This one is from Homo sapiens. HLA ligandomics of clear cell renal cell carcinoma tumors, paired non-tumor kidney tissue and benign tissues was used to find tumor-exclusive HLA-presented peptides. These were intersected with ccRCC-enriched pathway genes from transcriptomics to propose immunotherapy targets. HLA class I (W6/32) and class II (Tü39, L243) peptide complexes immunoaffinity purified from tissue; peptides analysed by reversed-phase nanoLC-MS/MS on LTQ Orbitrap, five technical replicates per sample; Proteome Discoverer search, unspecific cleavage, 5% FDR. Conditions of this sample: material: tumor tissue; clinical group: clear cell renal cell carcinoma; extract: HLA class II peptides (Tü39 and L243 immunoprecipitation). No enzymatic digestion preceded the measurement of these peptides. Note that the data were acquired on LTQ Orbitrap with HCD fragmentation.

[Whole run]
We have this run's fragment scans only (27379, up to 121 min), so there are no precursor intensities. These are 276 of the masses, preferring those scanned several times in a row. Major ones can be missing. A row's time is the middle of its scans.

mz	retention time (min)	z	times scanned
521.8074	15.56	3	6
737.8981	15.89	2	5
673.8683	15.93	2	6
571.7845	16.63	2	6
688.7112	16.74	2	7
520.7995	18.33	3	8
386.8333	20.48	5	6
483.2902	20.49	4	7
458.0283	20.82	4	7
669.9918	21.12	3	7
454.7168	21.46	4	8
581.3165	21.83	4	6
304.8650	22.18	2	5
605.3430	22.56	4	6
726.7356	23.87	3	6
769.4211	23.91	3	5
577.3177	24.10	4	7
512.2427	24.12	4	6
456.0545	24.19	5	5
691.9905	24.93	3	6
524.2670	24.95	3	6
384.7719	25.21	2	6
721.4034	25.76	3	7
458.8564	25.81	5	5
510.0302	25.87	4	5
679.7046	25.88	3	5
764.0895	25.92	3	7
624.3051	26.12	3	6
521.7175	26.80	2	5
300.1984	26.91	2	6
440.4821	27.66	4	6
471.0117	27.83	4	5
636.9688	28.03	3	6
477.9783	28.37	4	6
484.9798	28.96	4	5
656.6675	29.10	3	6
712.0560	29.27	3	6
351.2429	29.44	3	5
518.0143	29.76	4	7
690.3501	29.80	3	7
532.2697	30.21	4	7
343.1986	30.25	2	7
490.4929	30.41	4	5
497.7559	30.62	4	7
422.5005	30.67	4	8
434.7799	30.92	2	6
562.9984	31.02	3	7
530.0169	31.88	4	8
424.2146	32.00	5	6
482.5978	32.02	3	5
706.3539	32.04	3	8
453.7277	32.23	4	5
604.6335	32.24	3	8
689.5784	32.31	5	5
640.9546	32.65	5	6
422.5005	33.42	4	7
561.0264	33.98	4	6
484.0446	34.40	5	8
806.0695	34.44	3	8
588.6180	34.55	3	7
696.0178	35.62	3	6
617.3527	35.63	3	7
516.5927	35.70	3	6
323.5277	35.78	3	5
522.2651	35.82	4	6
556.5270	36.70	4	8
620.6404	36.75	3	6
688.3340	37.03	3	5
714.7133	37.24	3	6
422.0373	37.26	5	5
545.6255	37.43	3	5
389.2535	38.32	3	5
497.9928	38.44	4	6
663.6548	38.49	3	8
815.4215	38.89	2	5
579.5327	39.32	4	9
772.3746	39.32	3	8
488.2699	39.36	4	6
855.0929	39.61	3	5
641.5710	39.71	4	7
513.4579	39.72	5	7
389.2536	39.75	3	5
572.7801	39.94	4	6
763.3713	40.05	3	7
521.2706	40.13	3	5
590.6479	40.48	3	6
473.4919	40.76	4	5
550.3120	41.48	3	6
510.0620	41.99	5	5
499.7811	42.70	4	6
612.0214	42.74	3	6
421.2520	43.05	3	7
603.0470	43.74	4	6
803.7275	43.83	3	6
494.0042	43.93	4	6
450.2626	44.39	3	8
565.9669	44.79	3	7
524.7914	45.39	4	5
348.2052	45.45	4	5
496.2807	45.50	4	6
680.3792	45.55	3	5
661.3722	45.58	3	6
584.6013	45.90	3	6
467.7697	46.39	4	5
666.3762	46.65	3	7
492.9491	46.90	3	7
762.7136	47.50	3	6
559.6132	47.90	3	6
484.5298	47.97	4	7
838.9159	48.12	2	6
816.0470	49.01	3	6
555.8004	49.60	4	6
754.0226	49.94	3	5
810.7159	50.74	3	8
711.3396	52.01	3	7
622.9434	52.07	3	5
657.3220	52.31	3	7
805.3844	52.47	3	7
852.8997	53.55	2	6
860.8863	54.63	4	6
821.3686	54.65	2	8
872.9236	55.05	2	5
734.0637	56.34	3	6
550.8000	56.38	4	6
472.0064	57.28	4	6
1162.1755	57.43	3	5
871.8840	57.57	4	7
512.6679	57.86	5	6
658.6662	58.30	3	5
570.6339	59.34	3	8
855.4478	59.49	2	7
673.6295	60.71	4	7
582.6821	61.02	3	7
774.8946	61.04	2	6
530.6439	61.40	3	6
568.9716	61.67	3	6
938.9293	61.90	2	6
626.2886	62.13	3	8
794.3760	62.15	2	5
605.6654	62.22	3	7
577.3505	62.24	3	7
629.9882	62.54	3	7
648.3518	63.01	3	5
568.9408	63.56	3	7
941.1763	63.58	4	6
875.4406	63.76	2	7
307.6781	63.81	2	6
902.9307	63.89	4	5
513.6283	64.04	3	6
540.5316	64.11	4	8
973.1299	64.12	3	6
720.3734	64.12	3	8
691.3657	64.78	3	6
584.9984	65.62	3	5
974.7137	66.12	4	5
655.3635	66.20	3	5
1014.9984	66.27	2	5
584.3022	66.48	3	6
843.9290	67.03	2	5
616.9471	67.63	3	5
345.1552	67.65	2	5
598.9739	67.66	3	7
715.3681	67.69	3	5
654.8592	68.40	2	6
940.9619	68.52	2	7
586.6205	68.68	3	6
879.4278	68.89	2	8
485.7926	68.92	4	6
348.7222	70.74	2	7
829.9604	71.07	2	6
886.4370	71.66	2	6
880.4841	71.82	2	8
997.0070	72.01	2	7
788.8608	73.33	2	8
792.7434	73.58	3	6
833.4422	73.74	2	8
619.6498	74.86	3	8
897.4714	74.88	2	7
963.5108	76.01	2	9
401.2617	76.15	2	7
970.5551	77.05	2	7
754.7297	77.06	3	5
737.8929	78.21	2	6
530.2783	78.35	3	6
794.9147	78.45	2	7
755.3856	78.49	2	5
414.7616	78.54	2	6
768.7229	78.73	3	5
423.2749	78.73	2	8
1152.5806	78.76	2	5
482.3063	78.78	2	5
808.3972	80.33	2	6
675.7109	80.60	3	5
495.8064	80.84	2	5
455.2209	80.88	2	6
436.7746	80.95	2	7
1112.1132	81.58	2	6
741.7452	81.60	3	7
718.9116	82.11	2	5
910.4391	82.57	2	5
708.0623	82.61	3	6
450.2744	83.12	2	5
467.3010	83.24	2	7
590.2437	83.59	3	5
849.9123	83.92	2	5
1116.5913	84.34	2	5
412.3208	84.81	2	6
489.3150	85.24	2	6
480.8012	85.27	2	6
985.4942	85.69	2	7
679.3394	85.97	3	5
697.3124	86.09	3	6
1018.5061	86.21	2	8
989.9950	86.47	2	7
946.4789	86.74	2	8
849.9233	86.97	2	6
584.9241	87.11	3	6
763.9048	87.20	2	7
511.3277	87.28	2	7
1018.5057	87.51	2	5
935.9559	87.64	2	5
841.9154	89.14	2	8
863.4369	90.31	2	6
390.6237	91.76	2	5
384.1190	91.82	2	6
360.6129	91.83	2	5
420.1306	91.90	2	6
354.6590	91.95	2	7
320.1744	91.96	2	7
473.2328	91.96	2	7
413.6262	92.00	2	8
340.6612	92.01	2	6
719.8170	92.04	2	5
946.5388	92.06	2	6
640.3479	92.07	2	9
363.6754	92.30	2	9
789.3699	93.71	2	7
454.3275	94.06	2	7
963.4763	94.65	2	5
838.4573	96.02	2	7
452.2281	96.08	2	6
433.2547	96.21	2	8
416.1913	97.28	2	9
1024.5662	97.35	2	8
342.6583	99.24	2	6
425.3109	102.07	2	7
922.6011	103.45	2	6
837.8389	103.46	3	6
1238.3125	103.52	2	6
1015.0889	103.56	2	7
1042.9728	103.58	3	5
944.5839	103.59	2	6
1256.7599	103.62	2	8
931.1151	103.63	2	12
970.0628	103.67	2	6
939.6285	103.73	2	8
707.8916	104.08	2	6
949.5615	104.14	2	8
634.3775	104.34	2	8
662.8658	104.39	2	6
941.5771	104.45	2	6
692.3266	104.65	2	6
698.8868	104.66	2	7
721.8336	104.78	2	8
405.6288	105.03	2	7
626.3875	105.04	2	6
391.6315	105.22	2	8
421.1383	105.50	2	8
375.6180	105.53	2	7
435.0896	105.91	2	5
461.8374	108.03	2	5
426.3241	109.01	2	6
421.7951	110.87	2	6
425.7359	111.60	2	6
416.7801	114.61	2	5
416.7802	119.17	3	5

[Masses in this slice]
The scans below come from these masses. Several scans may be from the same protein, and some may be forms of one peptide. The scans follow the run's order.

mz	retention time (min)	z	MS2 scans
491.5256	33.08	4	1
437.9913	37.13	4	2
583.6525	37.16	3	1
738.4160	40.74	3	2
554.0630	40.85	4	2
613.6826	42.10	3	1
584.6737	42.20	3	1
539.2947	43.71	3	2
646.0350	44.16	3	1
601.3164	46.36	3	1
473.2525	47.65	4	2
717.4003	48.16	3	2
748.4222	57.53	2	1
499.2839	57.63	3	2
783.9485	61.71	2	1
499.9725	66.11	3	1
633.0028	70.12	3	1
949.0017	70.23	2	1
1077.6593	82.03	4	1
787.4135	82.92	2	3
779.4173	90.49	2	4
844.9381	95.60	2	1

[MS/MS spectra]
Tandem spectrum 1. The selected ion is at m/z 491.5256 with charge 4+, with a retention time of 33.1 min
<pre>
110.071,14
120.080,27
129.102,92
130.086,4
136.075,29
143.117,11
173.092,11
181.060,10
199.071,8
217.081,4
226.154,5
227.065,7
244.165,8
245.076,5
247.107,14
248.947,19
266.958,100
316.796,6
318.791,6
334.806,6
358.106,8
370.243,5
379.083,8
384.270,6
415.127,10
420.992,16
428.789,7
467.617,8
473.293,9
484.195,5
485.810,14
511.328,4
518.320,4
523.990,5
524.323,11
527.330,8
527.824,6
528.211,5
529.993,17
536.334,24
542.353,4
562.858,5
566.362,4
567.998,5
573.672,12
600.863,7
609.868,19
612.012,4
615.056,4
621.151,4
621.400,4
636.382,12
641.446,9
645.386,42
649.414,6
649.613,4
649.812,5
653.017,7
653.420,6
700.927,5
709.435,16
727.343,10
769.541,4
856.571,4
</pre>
Fragment matches: y2 +PK 244.165; y5 +IRK 641.446; y6 +K 769.541; y7 +S 856.571; y7²⁺ 428.789; y8²⁺ +N 485.810; y9²⁺ +T 536.334; y10²⁺ +F 609.868; y11²⁺ +A 645.386; y12²⁺ +K 709.435; y12³⁺ 473.293; y14³⁺ +GL 529.993; y15³⁺ +M 573.672; y16³⁺ +D 612.012; b2 +ED 245.076; y1-H2O 129.102; y1-NH3 130.086; y2-H2O 226.154; y4-NH3 511.328; y9-H2O²⁺ 527.330; y9-NH3²⁺ 527.824; y10-H2O²⁺ 600.863; y11-H2O²⁺ 636.382; y12-NH3²⁺ 700.927; b2-H2O 227.065; b3-H2O 358.106; b4-H2O 415.127; b5-H2O 528.211; b7-H2O 727.343; a2 217.081; internal-GLKA 370.243; imm(F) 120.080
Likeliest peptide: EDMGLKAFTNSKIRKPK
Match confidence: 99%
From: Alpha-2-macroglobulin (A2M, P01023)

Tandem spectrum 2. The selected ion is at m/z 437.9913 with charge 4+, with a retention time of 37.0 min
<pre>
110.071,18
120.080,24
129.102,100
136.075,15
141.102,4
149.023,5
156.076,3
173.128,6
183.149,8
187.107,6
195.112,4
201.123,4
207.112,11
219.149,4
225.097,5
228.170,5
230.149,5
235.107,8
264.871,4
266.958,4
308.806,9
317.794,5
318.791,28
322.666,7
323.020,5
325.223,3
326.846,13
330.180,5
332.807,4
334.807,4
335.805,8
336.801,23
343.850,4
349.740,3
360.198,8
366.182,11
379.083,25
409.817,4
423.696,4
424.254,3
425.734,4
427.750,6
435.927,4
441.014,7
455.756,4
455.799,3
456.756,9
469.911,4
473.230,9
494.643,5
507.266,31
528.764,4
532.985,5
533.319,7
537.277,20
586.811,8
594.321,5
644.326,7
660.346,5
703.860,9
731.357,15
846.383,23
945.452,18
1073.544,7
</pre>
Fragment matches: y3 +RQG 360.198; y4 +F 507.266; y5 +H 644.326; y5²⁺ 322.666; y6 +S 731.357; y6²⁺ 366.182; y7 +D 846.383; y7²⁺ 423.696; y8 +V 945.452; y8²⁺ 473.230; y9 +K 1073.544; y9²⁺ 537.277; y10²⁺ +V 586.811; y11²⁺ +F 660.346; y12²⁺ +S 703.860; b2 +TK 230.149; y9-NH3²⁺ 528.764; b3-H2O 325.223; imm(H) 110.071; imm(F) 120.080
Likeliest peptide: TKLSFVKVDSHFRQG
Match confidence: 98%
From: Alpha-2-macroglobulin (A2M, P01023)

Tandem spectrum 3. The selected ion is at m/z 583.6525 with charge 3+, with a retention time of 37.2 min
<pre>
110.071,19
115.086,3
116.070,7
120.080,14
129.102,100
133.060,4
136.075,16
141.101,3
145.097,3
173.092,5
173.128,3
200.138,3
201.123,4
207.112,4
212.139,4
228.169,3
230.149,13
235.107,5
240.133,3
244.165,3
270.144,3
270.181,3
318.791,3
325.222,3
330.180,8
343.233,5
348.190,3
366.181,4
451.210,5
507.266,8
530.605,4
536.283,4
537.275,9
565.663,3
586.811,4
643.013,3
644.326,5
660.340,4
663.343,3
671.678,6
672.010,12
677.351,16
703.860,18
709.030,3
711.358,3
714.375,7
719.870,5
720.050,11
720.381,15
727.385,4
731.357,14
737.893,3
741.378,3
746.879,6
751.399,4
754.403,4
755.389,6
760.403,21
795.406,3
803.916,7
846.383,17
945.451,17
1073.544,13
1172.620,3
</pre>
The same neutral mass as scan 2, at another charge and at about the same time. Shared peaks include scan 2's y6²⁺, y7, y8, y9, y9²⁺, y10²⁺, y11²⁺ and y12²⁺.
Fragment matches: y4 507.266; y5 +H 644.326; y6 +S 731.357; y6²⁺ 366.181; y7 +D 846.383; y8 +V 945.451; y9 +K 1073.544; y9²⁺ 537.275; y10 +V 1172.620; y10²⁺ 586.811; y11²⁺ +F 660.340; y12²⁺ +S 703.860; y13²⁺ +L 760.403; b2 +TK 230.149; b3 +L 343.233; y13-H2O²⁺ 751.399; b2-H2O 212.139; b3-H2O 325.222; internal-LSF-H2O 330.180; internal-LSF 348.190; imm(H) 110.071; imm(F) 120.080
Likeliest peptide: TKLSFVKVDSHFRQG
Match confidence: 99%
From: Alpha-2-macroglobulin (A2M, P01023)

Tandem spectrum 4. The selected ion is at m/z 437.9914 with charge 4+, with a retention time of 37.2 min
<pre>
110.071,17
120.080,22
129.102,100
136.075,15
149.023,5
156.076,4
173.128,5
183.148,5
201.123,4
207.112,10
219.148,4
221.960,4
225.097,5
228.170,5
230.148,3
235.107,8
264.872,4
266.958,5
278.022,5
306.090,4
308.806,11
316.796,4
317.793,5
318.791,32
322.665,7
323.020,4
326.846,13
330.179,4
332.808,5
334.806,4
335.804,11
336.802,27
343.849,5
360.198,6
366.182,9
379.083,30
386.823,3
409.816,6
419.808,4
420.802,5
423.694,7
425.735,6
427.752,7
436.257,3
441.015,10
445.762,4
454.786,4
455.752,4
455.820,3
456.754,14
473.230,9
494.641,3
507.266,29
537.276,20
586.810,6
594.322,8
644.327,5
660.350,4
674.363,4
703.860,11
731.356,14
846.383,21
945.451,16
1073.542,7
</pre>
Same precursor as scan 2 and at about the same time. Recurring here: scan 2's y7²⁺, y8, y8²⁺, y9, y9²⁺, y10²⁺, y11²⁺ and y12²⁺.
Fragment matches: y3 +RQG 360.198; y4 +F 507.266; y5 +H 644.327; y5²⁺ 322.665; y6 +S 731.356; y6²⁺ 366.182; y7 +D 846.383; y7²⁺ 423.694; y8 +V 945.451; y8²⁺ 473.230; y9 +K 1073.542; y9²⁺ 537.276; y10²⁺ +V 586.810; y11²⁺ +F 660.350; y12²⁺ +S 703.860; b2 +TK 230.148; imm(H) 110.071; imm(F) 120.080
Likeliest peptide: TKLSFVKVDSHFRQG
Match confidence: 98%
From: Alpha-2-macroglobulin (A2M, P01023)

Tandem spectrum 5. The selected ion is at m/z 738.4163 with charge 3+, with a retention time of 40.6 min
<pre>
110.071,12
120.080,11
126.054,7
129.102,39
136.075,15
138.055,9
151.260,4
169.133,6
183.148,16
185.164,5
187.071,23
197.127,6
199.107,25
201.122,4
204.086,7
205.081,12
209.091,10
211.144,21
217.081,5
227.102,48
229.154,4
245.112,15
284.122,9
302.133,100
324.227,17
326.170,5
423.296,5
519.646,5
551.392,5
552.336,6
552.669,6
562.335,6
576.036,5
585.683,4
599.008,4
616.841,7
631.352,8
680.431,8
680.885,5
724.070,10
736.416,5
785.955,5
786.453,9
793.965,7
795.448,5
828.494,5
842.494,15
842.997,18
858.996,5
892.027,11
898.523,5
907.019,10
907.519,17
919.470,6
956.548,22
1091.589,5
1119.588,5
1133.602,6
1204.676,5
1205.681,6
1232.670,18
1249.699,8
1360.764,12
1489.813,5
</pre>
Fragment matches: y2 +EG 205.081; y3 +P 302.133; b2 +VP 197.127; b3 +E 326.170; b8 919.470; b10 +TV 1119.588; b11 +I 1232.670; b11²⁺ 616.841; b12 +K 1360.764; b12²⁺ 680.885; b14²⁺ +PL 785.955; b15²⁺ +L 842.494; b16²⁺ +V 892.027; b17²⁺ +E 956.548; y2-H2O 187.071; y3-H2O 284.122; a2 169.133; a10 1091.589; a11 1204.676; internal-PLL 324.227; internal-PLLV 423.296; internal-PLLVE 552.336; imm(H) 110.071; b14²⁺ M+1 786.453; b15²⁺ M+1 842.997; a11 M+1 1205.681
Likeliest peptide: VPEHGRKDTVIKPLLVEPEG
Match confidence: 99%
From: Alpha-2-macroglobulin (A2M, P01023)

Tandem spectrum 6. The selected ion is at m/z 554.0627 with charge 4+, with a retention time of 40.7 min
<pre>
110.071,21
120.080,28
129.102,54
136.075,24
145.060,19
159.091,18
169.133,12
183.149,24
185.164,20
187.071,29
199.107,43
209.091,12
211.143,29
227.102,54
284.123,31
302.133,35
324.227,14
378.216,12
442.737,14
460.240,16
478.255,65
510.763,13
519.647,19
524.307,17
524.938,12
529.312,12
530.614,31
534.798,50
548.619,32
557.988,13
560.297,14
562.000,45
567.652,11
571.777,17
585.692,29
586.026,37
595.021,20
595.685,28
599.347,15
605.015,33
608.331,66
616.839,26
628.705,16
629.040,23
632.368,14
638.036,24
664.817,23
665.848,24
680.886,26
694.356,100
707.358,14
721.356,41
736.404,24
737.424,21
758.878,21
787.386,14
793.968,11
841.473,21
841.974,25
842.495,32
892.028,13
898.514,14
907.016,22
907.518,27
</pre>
Same neutral mass as scan 5, in a different charge state and at about the same time. Recurring here: scan 5's b11²⁺, b12²⁺, b15²⁺, b16²⁺ and y3.
Fragment matches: y3 +PEG 302.133; b8²⁺ 460.240; b9²⁺ +T 510.763; b10²⁺ +V 560.297; b11²⁺ +I 616.839; b12²⁺ +K 680.886; b14³⁺ +PL 524.307; b15²⁺ +L 842.495; b15³⁺ 562.000; b16²⁺ +V 892.028; b16³⁺ 595.021; b17³⁺ +E 638.036; y2-H2O 187.071; y3-H2O 284.123; b11-NH3²⁺ 608.331; a2 169.133; internal-PLL 324.227; imm(H) 110.071
Likeliest peptide: VPEHGRKDTVIKPLLVEPEG
Match confidence: 90%
From: Alpha-2-macroglobulin (A2M, P01023)

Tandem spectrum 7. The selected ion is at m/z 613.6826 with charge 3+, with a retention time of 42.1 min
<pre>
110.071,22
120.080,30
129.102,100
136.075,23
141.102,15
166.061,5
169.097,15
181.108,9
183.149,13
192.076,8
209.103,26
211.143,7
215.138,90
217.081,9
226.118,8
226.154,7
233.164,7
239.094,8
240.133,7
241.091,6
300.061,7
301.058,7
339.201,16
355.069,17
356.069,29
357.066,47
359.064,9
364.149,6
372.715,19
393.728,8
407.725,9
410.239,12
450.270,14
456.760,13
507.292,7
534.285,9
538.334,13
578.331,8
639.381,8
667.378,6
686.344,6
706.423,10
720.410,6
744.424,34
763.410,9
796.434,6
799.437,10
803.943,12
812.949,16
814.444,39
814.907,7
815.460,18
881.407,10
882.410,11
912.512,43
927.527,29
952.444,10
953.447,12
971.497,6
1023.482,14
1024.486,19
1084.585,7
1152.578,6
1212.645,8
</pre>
Fragment matches: y5 534.285; y7 +PI 744.424; y7²⁺ 372.715; y8 +A 815.460; y9 +P 912.512; y9²⁺ 456.760; b2 +KP 226.154; b6 667.378; b7 +F 814.444; b7²⁺ 407.725; b8 +I 927.527; b7-H2O 796.434; a6 639.381; internal-PIQ 339.201; internal-APIQ 410.239; internal-PAPIQ 507.292; internal-PIQAK 538.334; internal-PAPIQA 578.331; imm(F) 120.080
Likeliest peptide: KPKDPTFIPAPIQAKTS
Match confidence: 90%
From: Angiotensinogen (AGT, P01019)

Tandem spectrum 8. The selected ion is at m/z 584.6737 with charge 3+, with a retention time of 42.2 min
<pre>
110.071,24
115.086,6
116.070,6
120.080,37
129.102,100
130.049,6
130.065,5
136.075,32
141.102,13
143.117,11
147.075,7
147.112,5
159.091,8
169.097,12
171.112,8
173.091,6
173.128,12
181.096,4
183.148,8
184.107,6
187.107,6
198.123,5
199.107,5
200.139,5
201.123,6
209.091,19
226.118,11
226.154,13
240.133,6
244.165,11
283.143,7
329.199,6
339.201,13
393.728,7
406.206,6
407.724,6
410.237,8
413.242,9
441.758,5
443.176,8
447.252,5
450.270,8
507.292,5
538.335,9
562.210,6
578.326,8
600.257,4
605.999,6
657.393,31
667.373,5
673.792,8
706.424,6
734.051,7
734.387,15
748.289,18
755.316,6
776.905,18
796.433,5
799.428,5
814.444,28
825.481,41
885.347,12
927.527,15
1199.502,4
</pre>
Against scan 7, the neutral mass is about 87.03 Da lighter. Recurring here: that scan's b2, b6, b7, b7²⁺ and b8. Shifted by that mass, divided by the ion's charge: that scan's y5 to 447.252 (y4 here), y7 to 657.393 (y6 here), y7²⁺ to 329.199 (y6²⁺ here), y9 to 825.481 (y8 here), y9²⁺ to 413.242 (y8²⁺ here).
Fragment matches: y4 447.252; y6 +PI 657.393; y6²⁺ 329.199; y8 +PA 825.481; y8²⁺ 413.242; b2 +KP 226.154; b6 667.373; b7 +F 814.444; b7²⁺ 407.724; b8 +I 927.527; y2-NH3²⁺ 116.070; b7-H2O 796.433; internal-PIQ 339.201; internal-APIQ 410.237; internal-PAPIQ 507.292; internal-PIQAK 538.335; internal-PAPIQA 578.326; imm(F) 120.080
Likeliest peptide: KPKDPTFIPAPIQAKT
Match confidence: 90%
From: Angiotensinogen (AGT, P01019)

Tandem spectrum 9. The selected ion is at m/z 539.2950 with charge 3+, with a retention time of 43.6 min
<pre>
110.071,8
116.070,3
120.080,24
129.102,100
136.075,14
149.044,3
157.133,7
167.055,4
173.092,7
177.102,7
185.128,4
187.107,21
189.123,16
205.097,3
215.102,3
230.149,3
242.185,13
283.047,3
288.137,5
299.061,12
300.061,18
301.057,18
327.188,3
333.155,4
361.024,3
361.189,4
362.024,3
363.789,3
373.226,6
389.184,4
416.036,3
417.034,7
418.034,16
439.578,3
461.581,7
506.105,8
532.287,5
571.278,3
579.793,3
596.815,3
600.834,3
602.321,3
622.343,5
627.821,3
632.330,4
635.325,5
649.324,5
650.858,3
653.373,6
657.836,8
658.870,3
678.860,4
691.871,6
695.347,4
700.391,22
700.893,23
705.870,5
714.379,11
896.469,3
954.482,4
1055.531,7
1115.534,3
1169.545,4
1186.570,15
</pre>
Fragment matches: y2 +LG 189.123; b2 +IK 242.185; b3 +M 373.226; b7 896.469; b11²⁺ 678.860; b12²⁺ +A 714.379; b9-H2O²⁺ 532.287; b12-NH3²⁺ 705.870; imm(F) 120.080; imm(Y) 136.075
Likeliest peptide: IKMTKMYKGFQALG
Match confidence: 90%
From: Metalloproteinase inhibitor 1 (TIMP1, P01033)

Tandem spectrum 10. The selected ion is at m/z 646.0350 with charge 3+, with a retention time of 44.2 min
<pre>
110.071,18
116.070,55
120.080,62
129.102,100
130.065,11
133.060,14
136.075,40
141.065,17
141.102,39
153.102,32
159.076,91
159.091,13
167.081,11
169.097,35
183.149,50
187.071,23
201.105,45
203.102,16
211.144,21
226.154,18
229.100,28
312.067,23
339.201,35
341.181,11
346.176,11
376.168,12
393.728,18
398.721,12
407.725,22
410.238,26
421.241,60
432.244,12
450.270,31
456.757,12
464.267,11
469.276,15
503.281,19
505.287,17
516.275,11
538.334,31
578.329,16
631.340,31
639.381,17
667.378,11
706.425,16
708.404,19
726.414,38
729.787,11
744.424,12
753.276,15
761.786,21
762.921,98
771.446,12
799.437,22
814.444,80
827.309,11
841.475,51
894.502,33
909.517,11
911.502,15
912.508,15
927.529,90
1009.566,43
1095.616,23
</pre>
Against scan 7, this peptide measures about 97.06 Da heavier. Recurring here: scan 7's b2, b6, b7, b7²⁺ and b8. Shifted by that mass, divided by the ion's charge: that scan's y5 to 631.340 (y6 here), y7 to 841.475 (y8 here), y7²⁺ to 421.241 (y8²⁺ here), y8 to 912.508 (y9 here), y9 to 1009.566 (y10 here).
Fragment matches: y1 +P 116.070; y2 +S 203.102; y4 +KT 432.244; y5 +A 503.281; y6 +Q 631.340; y7 +I 744.424; y8 +P 841.475; y8²⁺ 421.241; y9 +A 912.508; y9²⁺ 456.757; y10 +P 1009.566; y10²⁺ 505.287; b2 +KP 226.154; b4 +KD 469.276; b6 +PT 667.378; b7 +F 814.444; b7²⁺ 407.725; b8 +I 927.529; b8²⁺ 464.267; b10 +PA 1095.616; y7-H2O 726.414; y9-H2O 894.502; b7-H2O²⁺ 398.721; b8-H2O 909.517; b13-H2O²⁺ 708.404; a6 639.381; internal-PA-CO 141.102; internal-PA 169.097; internal-IP-CO 183.149; internal-IP 211.144; internal-PIQ 339.201; internal-PKD 341.181; internal-PTF 346.176; internal-APIQ 410.238; internal-PIQAK 538.334; internal-PAPIQA 578.329; imm(F) 120.080
Likeliest peptide: KPKDPTFIPAPIQAKTSP
Match confidence: 99%
From: Angiotensinogen (AGT, P01019)

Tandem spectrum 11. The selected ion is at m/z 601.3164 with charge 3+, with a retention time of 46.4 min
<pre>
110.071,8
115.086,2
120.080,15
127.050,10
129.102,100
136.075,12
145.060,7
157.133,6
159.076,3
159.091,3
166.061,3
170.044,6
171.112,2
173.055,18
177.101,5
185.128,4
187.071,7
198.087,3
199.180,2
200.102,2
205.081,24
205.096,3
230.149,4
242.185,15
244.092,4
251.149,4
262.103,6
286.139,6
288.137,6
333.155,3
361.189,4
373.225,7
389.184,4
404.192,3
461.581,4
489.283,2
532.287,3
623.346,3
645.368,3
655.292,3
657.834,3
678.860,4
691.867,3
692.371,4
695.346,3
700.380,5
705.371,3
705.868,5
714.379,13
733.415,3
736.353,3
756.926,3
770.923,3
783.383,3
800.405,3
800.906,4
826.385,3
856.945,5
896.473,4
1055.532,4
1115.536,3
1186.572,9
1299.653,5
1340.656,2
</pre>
Relative to scan 9, the neutral mass is about 186.06 Da heavier. Shared peaks include that scan's b2, b3, b7, b11²⁺ and b12²⁺.
Fragment matches: y2 +DA 205.081; y3 +G 262.103; b2 +IK 242.185; b3 +M 373.225; b6 +TKM 733.415; b7 +Y 896.473; b11²⁺ 678.860; b12²⁺ +A 714.379; b13²⁺ +L 770.923; b15²⁺ +GD 856.945; y2-H2O 187.071; y3-H2O 244.092; b9-H2O²⁺ 532.287; b12-H2O²⁺ 705.371; b12-NH3²⁺ 705.868; internal-LGD 286.139; internal-GFQ 333.155; internal-KMT 361.189; internal-GFQA 404.192; internal-KMTK 489.283; imm(F) 120.080; imm(Y) 136.075
Likeliest peptide: IKMTKMYKGFQALGDA
Match confidence: 99%
From: Metalloproteinase inhibitor 1 (TIMP1, P01033)

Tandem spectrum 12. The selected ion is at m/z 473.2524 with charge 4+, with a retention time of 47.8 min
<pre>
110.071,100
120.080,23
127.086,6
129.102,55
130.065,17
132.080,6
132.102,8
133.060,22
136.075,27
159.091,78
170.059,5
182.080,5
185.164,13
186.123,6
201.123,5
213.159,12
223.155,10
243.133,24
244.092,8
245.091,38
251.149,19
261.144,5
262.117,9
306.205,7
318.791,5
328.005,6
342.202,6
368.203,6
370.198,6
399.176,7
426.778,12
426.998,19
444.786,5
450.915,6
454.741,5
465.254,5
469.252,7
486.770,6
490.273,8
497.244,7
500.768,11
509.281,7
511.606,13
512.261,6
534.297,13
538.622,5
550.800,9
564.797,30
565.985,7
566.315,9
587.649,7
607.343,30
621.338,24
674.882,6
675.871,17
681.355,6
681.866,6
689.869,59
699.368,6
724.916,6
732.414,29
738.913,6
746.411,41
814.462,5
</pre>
Fragment matches: y2 +WG 262.117; y3 +H 399.176; y4 +L 512.261; y11³⁺ 465.254; b4 368.203; b5 +E 497.244; b9²⁺ 500.768; b10²⁺ +Q 564.797; b11²⁺ +L 621.338; b12²⁺ +H 689.869; b13²⁺ +L 746.411; b12-NH3²⁺ 681.355; a2 127.086; a5 469.252; internal-LH-CO 223.155; internal-LH 251.149; imm(H) 110.071; imm(Y) 136.075; imm(W) 159.091
Likeliest peptide: GPGREYRALQLHLHWG
Match confidence: 99%
From: Carbonic anhydrase 9 (CA9, Q16790)

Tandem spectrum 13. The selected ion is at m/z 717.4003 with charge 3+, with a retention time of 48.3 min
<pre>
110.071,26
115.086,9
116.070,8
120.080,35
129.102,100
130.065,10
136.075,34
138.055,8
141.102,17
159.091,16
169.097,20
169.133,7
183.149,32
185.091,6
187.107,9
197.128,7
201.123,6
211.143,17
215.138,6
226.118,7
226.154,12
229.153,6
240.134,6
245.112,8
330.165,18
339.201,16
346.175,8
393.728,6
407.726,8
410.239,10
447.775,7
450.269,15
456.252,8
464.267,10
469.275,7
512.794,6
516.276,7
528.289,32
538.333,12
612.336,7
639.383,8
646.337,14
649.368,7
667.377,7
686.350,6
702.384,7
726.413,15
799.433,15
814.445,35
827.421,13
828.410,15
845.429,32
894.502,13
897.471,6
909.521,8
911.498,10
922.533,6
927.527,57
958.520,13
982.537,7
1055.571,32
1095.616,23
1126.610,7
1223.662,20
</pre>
Compared with scan 10, the neutral mass is about 214.10 Da heavier. Recurring here: that scan's b2, b4, b6, b7, b7²⁺, b8, b8²⁺ and b10. Shifted by that mass: that scan's y1 to 330.165 (y3 here), y4 to 646.337 (y6 here), y6 to 845.429 (y8 here), y7 to 958.520 (y9 here), y8 to 1055.571 (y10 here).
Fragment matches: y3 +PVD 330.165; y6 +KTS 646.337; y8 +QA 845.429; y9 +I 958.520; y10 +P 1055.571; y10²⁺ 528.289; y11 +A 1126.610; y12 +P 1223.662; y12²⁺ 612.336; b2 +KP 226.154; b4 +KD 469.275; b6 +PT 667.377; b7 +F 814.445; b7²⁺ 407.726; b8 +I 927.527; b8²⁺ 464.267; b9²⁺ +P 512.794; b10 +A 1095.616; y8-H2O 827.421; y8-NH3 828.410; b6-H2O 649.368; b8-H2O 909.521; a6 639.383; internal-PA-CO 141.102; internal-PA 169.097; internal-PV-CO 169.133; internal-IP-CO 183.149; internal-SP 185.091; internal-PV 197.128; internal-IP 211.143; internal-PIQ 339.201; internal-PTF 346.175; internal-APIQ 410.239; internal-PIQAK 538.333; internal-PKDPTF 686.350; imm(F) 120.080
Likeliest peptide: KPKDPTFIPAPIQAKTSPVD
Match confidence: 99%
From: Angiotensinogen (AGT, P01019)

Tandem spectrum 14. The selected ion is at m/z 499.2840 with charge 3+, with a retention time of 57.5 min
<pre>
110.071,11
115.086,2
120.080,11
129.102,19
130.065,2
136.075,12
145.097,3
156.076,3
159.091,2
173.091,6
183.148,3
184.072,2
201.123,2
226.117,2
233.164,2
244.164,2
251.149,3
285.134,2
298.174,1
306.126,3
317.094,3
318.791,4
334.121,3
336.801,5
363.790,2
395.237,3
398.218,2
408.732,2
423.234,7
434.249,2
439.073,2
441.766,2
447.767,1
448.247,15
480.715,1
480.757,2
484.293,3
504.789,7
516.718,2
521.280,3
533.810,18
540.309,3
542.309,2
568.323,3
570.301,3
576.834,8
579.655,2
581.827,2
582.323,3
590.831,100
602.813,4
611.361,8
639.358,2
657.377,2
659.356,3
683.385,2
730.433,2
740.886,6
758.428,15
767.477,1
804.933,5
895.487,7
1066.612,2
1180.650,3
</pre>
Fragment matches: b2 +TA 173.091; b4 +LH 423.234; b5 +F 570.301; b6 +L 683.385; b10 1066.612; b10²⁺ 533.810; b11 +N 1180.650; b11²⁺ 590.831; b12²⁺ +P 639.358; y2-H2O 201.123; y3-H2O 298.174; y6-H2O 582.323; b11-H2O²⁺ 581.827; a2 145.097; a4 395.237; a5 542.309; internal-LH 251.149; internal-HF 285.134; internal-LHF 398.218; imm(H) 110.071; imm(F) 120.080
Likeliest peptide: TALHFLGRVANPLS
Match confidence: 99%
From: Angiotensinogen (AGT, P01019)

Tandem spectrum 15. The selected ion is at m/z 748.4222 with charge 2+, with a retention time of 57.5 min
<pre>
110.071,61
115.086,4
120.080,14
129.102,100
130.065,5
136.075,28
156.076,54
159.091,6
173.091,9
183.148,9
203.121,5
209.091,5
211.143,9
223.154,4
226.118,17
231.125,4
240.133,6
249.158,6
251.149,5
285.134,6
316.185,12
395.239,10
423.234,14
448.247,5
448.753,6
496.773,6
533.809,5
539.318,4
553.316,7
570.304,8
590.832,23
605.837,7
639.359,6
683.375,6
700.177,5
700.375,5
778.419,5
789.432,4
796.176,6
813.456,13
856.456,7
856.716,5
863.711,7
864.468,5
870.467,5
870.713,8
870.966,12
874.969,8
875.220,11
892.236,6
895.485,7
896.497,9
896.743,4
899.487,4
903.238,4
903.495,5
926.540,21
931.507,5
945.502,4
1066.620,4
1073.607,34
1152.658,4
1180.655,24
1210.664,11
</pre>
The same neutral mass as scan 14, in a different charge state and at about the same time. Recurring here: that scan's b2, b4, b5, b10, b10²⁺, b11, b11²⁺ and b12²⁺.
Fragment matches: y3 +PLS 316.185; y8 813.456; y9 +L 926.540; y10 +F 1073.607; y11 +H 1210.664; y11²⁺ 605.837; b2 +TA 173.091; b4 +LH 423.234; b5 +F 570.304; b8²⁺ +LGR 448.753; b10 +VA 1066.620; b10²⁺ 533.809; b11 +N 1180.655; b11²⁺ 590.832; b12²⁺ +P 639.359; a4 395.239; a11 1152.658; imm(H) 110.071; imm(F) 120.080
Likeliest peptide: TALHFLGRVANPLS
Match confidence: 99%
From: Angiotensinogen (AGT, P01019)

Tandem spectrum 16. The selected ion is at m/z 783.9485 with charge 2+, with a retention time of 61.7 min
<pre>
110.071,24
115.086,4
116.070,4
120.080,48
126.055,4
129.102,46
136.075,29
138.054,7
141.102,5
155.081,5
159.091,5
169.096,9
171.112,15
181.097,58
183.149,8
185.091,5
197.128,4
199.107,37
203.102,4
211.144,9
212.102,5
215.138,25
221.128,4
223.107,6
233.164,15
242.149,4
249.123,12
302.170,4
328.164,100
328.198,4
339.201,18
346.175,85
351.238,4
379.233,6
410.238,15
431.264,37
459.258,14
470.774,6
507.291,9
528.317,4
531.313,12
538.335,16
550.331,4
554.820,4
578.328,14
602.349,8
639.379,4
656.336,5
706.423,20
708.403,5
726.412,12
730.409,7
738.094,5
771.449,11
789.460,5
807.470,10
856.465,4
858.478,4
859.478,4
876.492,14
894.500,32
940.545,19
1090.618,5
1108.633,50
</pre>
Fragment matches: y2 +PV 215.138; y3 +S 302.170; y5 +KT 531.313; y6 +A 602.349; y7 +Q 730.409; y9 +PI 940.545; y9²⁺ 470.774; y11 +PA 1108.633; y11²⁺ 554.820; b2 +PT 199.107; b3 +F 346.175; b4 +I 459.258; y2-H2O 197.128; y11-H2O 1090.618; y14-H2O²⁺ 726.412; b2-H2O 181.097; b3-H2O 328.164; a2 171.112; a4 431.264; internal-PA-CO 141.102; internal-PA 169.096; internal-IP-CO 183.149; internal-SP 185.091; internal-IP 211.144; internal-TF-CO 221.128; internal-IQ 242.149; internal-TF 249.123; internal-QAK 328.198; internal-PIQ 339.201; internal-IPAP 379.233; internal-APIQ 410.238; internal-PAPIQ 507.291; internal-PIQAK 538.335; internal-PAPIQA 578.328; internal-PIQAKT 639.379; imm(F) 120.080
Likeliest peptide: PTFIPAPIQAKTSPV
Match confidence: 98%
From: Angiotensinogen (AGT, P01019)

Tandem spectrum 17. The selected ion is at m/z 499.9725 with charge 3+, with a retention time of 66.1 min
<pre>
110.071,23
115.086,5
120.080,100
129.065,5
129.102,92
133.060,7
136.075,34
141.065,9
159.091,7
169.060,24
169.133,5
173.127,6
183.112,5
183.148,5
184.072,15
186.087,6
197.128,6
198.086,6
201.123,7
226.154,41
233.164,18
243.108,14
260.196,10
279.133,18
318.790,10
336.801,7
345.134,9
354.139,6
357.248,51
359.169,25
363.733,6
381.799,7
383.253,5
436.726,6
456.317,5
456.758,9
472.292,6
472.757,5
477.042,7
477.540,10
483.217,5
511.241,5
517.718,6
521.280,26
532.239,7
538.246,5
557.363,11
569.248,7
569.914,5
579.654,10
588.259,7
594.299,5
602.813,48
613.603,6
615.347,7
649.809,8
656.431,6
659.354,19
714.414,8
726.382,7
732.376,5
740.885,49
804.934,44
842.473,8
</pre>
Fragment matches: y2 +KI 260.196; y3 +P 357.248; y4 +V 456.317; y5 +T 557.363; y6 +V 656.431; b5 615.347; b6 +V 714.414; b7 +Q 842.473; a2 183.148; imm(F) 120.080
Likeliest peptide: LPKFEVQVTVPKI
Match confidence: 99%
From: Alpha-2-macroglobulin (A2M, P01023)

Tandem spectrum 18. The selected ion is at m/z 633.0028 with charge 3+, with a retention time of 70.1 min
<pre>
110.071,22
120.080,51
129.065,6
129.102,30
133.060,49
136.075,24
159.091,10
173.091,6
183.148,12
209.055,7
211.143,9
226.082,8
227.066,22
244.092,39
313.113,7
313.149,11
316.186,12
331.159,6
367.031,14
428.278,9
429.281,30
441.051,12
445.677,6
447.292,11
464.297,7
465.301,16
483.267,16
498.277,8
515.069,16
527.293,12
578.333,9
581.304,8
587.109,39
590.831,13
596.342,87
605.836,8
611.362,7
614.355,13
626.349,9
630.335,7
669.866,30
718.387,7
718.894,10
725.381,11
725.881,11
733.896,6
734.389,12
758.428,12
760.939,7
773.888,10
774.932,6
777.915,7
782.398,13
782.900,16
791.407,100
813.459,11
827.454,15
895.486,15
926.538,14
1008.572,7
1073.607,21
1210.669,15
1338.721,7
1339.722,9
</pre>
Against scan 15, the neutral mass is about 401.16 Da heavier. Recurring here: scan 15's y3, y8, y9, y10, y11 and y11²⁺. Shifted by that mass, divided by the ion's charge: scan 15's b10²⁺ to 734.389 (b14²⁺ here), b11²⁺ to 791.407 (b15²⁺ here).
Fragment matches: y3 +PLS 316.186; y8 813.459; y9 +L 926.538; y10 +F 1073.607; y11 +H 1210.669; y11²⁺ 605.836; y16²⁺ 827.454; b2 +DQ 244.092; b14²⁺ 734.389; b15²⁺ +N 791.407; y15-H2O²⁺ 774.932; b2-H2O 226.082; b2-NH3 227.066; b3-H2O 313.113; b14-H2O²⁺ 725.381; b15-H2O²⁺ 782.398; b15-NH3²⁺ 782.900; internal-SATA 331.159; imm(H) 110.071; imm(F) 120.080; b14-H2O²⁺ M+1 725.881
Likeliest peptide: DQSATALHFLGRVANPLS
Match confidence: 90%
From: Angiotensinogen (AGT, P01019)

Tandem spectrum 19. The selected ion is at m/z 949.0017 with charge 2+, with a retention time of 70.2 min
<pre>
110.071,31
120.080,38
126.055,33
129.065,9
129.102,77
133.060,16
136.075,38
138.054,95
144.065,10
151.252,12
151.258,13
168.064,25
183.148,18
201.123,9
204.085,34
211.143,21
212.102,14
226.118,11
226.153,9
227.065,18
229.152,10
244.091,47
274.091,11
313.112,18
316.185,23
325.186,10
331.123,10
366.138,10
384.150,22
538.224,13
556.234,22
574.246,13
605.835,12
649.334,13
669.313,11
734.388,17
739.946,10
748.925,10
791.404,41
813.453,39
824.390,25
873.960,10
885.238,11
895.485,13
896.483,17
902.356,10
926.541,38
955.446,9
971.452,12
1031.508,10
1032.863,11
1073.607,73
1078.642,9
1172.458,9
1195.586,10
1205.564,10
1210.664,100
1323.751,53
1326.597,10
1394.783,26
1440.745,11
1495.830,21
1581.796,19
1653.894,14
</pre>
The same neutral mass as scan 18, at another charge and at about the same time. The peaks in common include scan 18's b14²⁺, b15²⁺, y3, y8, y9, y10, y11 and y11²⁺.
Fragment matches: y3 +PLS 316.185; y8 813.453; y9 +L 926.541; y10 +F 1073.607; y11 +H 1210.664; y11²⁺ 605.835; y12 +L 1323.751; y13 +A 1394.783; y14 +T 1495.830; y16 +SA 1653.894; b2 +DQ 244.091; b3 +S 331.123; b6 +ATA 574.246; b8 +LH 824.390; b9 +F 971.452; b12²⁺ +LGR 649.334; b14²⁺ +VA 734.388; b15 +N 1581.796; b15²⁺ 791.404; b17²⁺ +PL 896.483; y2-H2O 201.123; b2-NH3 227.065; b3-H2O 313.112; b4-H2O 384.150; b6-H2O 556.234; b7-H2O 669.313; internal-PL-CO 183.148; internal-PL 211.143; internal-NP 212.102; internal-NPL 325.186; imm(H) 110.071; imm(F) 120.080
Likeliest peptide: DQSATALHFLGRVANPLS
Match confidence: 99%
From: Angiotensinogen (AGT, P01019)

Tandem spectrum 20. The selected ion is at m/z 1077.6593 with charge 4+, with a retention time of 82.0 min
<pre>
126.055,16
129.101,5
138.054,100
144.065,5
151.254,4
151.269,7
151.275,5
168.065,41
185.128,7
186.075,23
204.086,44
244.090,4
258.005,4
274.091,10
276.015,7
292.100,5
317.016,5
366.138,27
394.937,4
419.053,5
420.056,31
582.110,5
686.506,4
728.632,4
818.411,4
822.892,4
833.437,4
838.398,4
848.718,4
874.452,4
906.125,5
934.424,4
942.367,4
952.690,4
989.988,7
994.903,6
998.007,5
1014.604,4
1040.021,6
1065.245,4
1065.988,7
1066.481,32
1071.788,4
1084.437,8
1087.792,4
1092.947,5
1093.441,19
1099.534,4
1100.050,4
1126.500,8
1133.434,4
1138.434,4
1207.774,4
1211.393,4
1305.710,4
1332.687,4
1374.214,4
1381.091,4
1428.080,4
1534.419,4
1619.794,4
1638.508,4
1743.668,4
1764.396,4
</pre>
Fragment matches: none
Likeliest peptide: unknown

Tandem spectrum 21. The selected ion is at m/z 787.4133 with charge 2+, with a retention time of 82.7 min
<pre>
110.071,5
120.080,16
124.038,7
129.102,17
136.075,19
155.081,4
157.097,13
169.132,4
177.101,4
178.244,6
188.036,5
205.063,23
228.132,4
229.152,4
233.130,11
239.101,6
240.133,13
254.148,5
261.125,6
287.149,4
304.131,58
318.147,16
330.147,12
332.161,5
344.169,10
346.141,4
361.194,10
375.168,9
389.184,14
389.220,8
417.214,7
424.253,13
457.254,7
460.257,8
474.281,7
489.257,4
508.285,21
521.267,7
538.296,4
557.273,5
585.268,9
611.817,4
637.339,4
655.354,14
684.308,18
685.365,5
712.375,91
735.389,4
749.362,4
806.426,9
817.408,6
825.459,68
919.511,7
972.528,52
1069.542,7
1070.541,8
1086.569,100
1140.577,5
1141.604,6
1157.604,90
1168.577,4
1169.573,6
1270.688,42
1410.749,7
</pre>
Fragment matches: y2 +YG 239.101; y4 +RI 508.285; y5 +F 655.354; y6 +G 712.375; y7 +L 825.459; y8 +F 972.528; y9 +N 1086.569; y10 +A 1157.604; y11 +L 1270.688; b2 +VG 157.097; b3 +M[Oxidation] 304.131; b4 +L 417.214; b7 +ANF 749.362; b11²⁺ 611.817; y9-NH3 1069.542; y10-NH3 1140.577; y13-CH4SO 1410.749; b3-CH4SO 240.133; b5-CH4SO 424.253; b6-CH4SO 538.296; b6-NH3 585.268; b7-CH4SO 685.365; a2 129.102; a4 389.220; internal-GM[Oxidation] 205.063; internal-M[Oxidation]L-CO 233.130; internal-M[Oxidation]L 261.125; internal-GM[Oxidation]L 318.147; internal-M[Oxidation]LA 332.161; internal-GFR 361.194; internal-GM[Oxidation]LA 389.184; internal-LGFR 474.281; imm(F) 120.080; imm(Y) 136.075; y9-NH3 M+1 1070.541
Likeliest peptide: VGM[Oxidation]LANFLGFRIYG
Match confidence: 99%
From: Angiotensinogen (AGT, P01019)

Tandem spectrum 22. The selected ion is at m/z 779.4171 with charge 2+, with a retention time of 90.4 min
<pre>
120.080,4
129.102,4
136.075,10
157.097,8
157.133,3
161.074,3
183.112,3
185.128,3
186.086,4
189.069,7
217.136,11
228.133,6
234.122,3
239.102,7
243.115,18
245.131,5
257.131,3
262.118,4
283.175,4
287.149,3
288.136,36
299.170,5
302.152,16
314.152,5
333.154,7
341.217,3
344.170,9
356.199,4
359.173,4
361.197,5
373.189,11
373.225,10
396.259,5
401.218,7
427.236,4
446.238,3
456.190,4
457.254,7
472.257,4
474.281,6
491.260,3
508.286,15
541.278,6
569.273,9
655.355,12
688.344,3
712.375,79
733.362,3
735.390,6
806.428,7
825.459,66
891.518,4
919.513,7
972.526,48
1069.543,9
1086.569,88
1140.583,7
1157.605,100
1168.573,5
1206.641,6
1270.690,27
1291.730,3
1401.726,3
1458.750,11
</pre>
Relative to scan 21, the neutral mass is about 15.99 Da lighter. Shared peaks include that scan's y4, y5, y6, y7, y8, y9, y10 and y11. Shifted by that mass: that scan's b3 to 288.136, b4 to 401.218, b7 to 733.362.
Fragment matches: y2 +YG 239.102; y4 +RI 508.286; y5 +F 655.355; y6 +G 712.375; y7 +L 825.459; y8 +F 972.526; y9 +N 1086.569; y10 +A 1157.605; y11 +L 1270.690; y12 +M 1401.726; y13 +G 1458.750; b2 +VG 157.097; b3 +M 288.136; b4 +L 401.218; b5 +A 472.257; b7 +NF 733.362; b11 1206.641; y4-NH3 491.260; y9-NH3 1069.543; y10-NH3 1140.583; b6-NH3 569.273; a2 129.102; a4 373.225; internal-LA-CO 157.133; internal-GM-CO 161.074; internal-LA 185.128; internal-AN 186.086; internal-GM 189.069; internal-ML-CO 217.136; internal-NF-CO 234.122; internal-ML 245.131; internal-NF 262.118; internal-LAN 299.170; internal-GML 302.152; internal-ANF 333.154; internal-GFR 361.197; internal-GMLA 373.189; internal-LANF 446.238; internal-LGFR 474.281; imm(F) 120.080; imm(Y) 136.075
Likeliest peptide: VGMLANFLGFRIYG
Match confidence: 99%
From: Angiotensinogen (AGT, P01019)

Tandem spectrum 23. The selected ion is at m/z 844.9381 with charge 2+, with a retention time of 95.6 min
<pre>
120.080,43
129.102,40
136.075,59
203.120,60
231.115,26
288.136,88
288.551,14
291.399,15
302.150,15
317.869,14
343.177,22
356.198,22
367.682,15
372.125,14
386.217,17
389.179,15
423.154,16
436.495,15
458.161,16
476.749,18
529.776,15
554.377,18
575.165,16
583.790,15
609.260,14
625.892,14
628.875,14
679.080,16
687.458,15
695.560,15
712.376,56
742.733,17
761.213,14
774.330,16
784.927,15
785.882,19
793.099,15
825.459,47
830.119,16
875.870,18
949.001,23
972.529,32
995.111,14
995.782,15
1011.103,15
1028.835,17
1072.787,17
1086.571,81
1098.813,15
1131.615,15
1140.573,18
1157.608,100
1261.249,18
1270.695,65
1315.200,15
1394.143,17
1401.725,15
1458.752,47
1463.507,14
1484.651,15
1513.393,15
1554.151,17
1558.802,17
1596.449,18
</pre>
Relative to scan 22, this peptide measures about 131.04 Da heavier. Shared peaks include scan 22's y6, y7, y8, y9, y10, y11, y12 and y13. Moved by the same mass: that scan's b2 to 288.136 (b3 here).
Fragment matches: y6 712.376; y7 +L 825.459; y8 +F 972.529; y9 +N 1086.571; y10 +A 1157.608; y11 +L 1270.695; y12 +M 1401.725; y13 +G 1458.752; b2 +MV 231.115; b3 +G 288.136; y10-NH3 1140.573; a2 203.120; internal-GML 302.150; imm(F) 120.080; imm(Y) 136.075
Likeliest peptide: MVGMLANFLGFRIYG
Match confidence: 99%
From: Angiotensinogen (AGT, P01019)

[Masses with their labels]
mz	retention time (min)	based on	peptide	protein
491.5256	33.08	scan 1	EDMGLKAFTNSKIRKPK	A2M
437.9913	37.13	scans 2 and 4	TKLSFVKVDSHFRQG	A2M
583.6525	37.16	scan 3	TKLSFVKVDSHFRQG	A2M
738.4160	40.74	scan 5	VPEHGRKDTVIKPLLVEPEG	A2M
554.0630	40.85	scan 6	VPEHGRKDTVIKPLLVEPEG	A2M
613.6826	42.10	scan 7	KPKDPTFIPAPIQAKTS	AGT
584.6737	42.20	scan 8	KPKDPTFIPAPIQAKT	AGT
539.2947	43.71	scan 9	IKMTKMYKGFQALG	TIMP1
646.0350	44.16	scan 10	KPKDPTFIPAPIQAKTSP	AGT
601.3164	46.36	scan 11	IKMTKMYKGFQALGDA	TIMP1
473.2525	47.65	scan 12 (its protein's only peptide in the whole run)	GPGREYRALQLHLHWG	CA9 (rests on one peptide)
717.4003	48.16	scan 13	KPKDPTFIPAPIQAKTSPVD	AGT
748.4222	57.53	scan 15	TALHFLGRVANPLS	AGT
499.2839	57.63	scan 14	TALHFLGRVANPLS	AGT
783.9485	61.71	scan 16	PTFIPAPIQAKTSPV	AGT
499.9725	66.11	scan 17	LPKFEVQVTVPKI	A2M
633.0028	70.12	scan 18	DQSATALHFLGRVANPLS	AGT
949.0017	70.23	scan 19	DQSATALHFLGRVANPLS	AGT
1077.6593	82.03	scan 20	not assigned	-
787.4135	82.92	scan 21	VGM[Oxidation]LANFLGFRIYG	AGT
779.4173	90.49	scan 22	VGMLANFLGFRIYG	AGT
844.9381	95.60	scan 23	MVGMLANFLGFRIYG	AGT

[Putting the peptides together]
- Scans 1, 2, 3, 4, 5, 6 and 17: 4 peptides of Alpha-2-macroglobulin (A2M, P01023). These scans cover residues 226-238, 348-362, 671-687 and 890-909 of its 1474 residues.
- Scans 7, 8, 10, 13, 14, 15, 16, 18, 19, 21, 22 and 23: 9 peptides of Angiotensinogen (AGT, P01019). These scans cover residues 52-71, 96-110 and 457-474 of its 476 residues.
- Scans 9 and 11: 2 peptides of Metalloproteinase inhibitor 1 (TIMP1, P01033). These scans cover residues 63-78 of its 207 residues.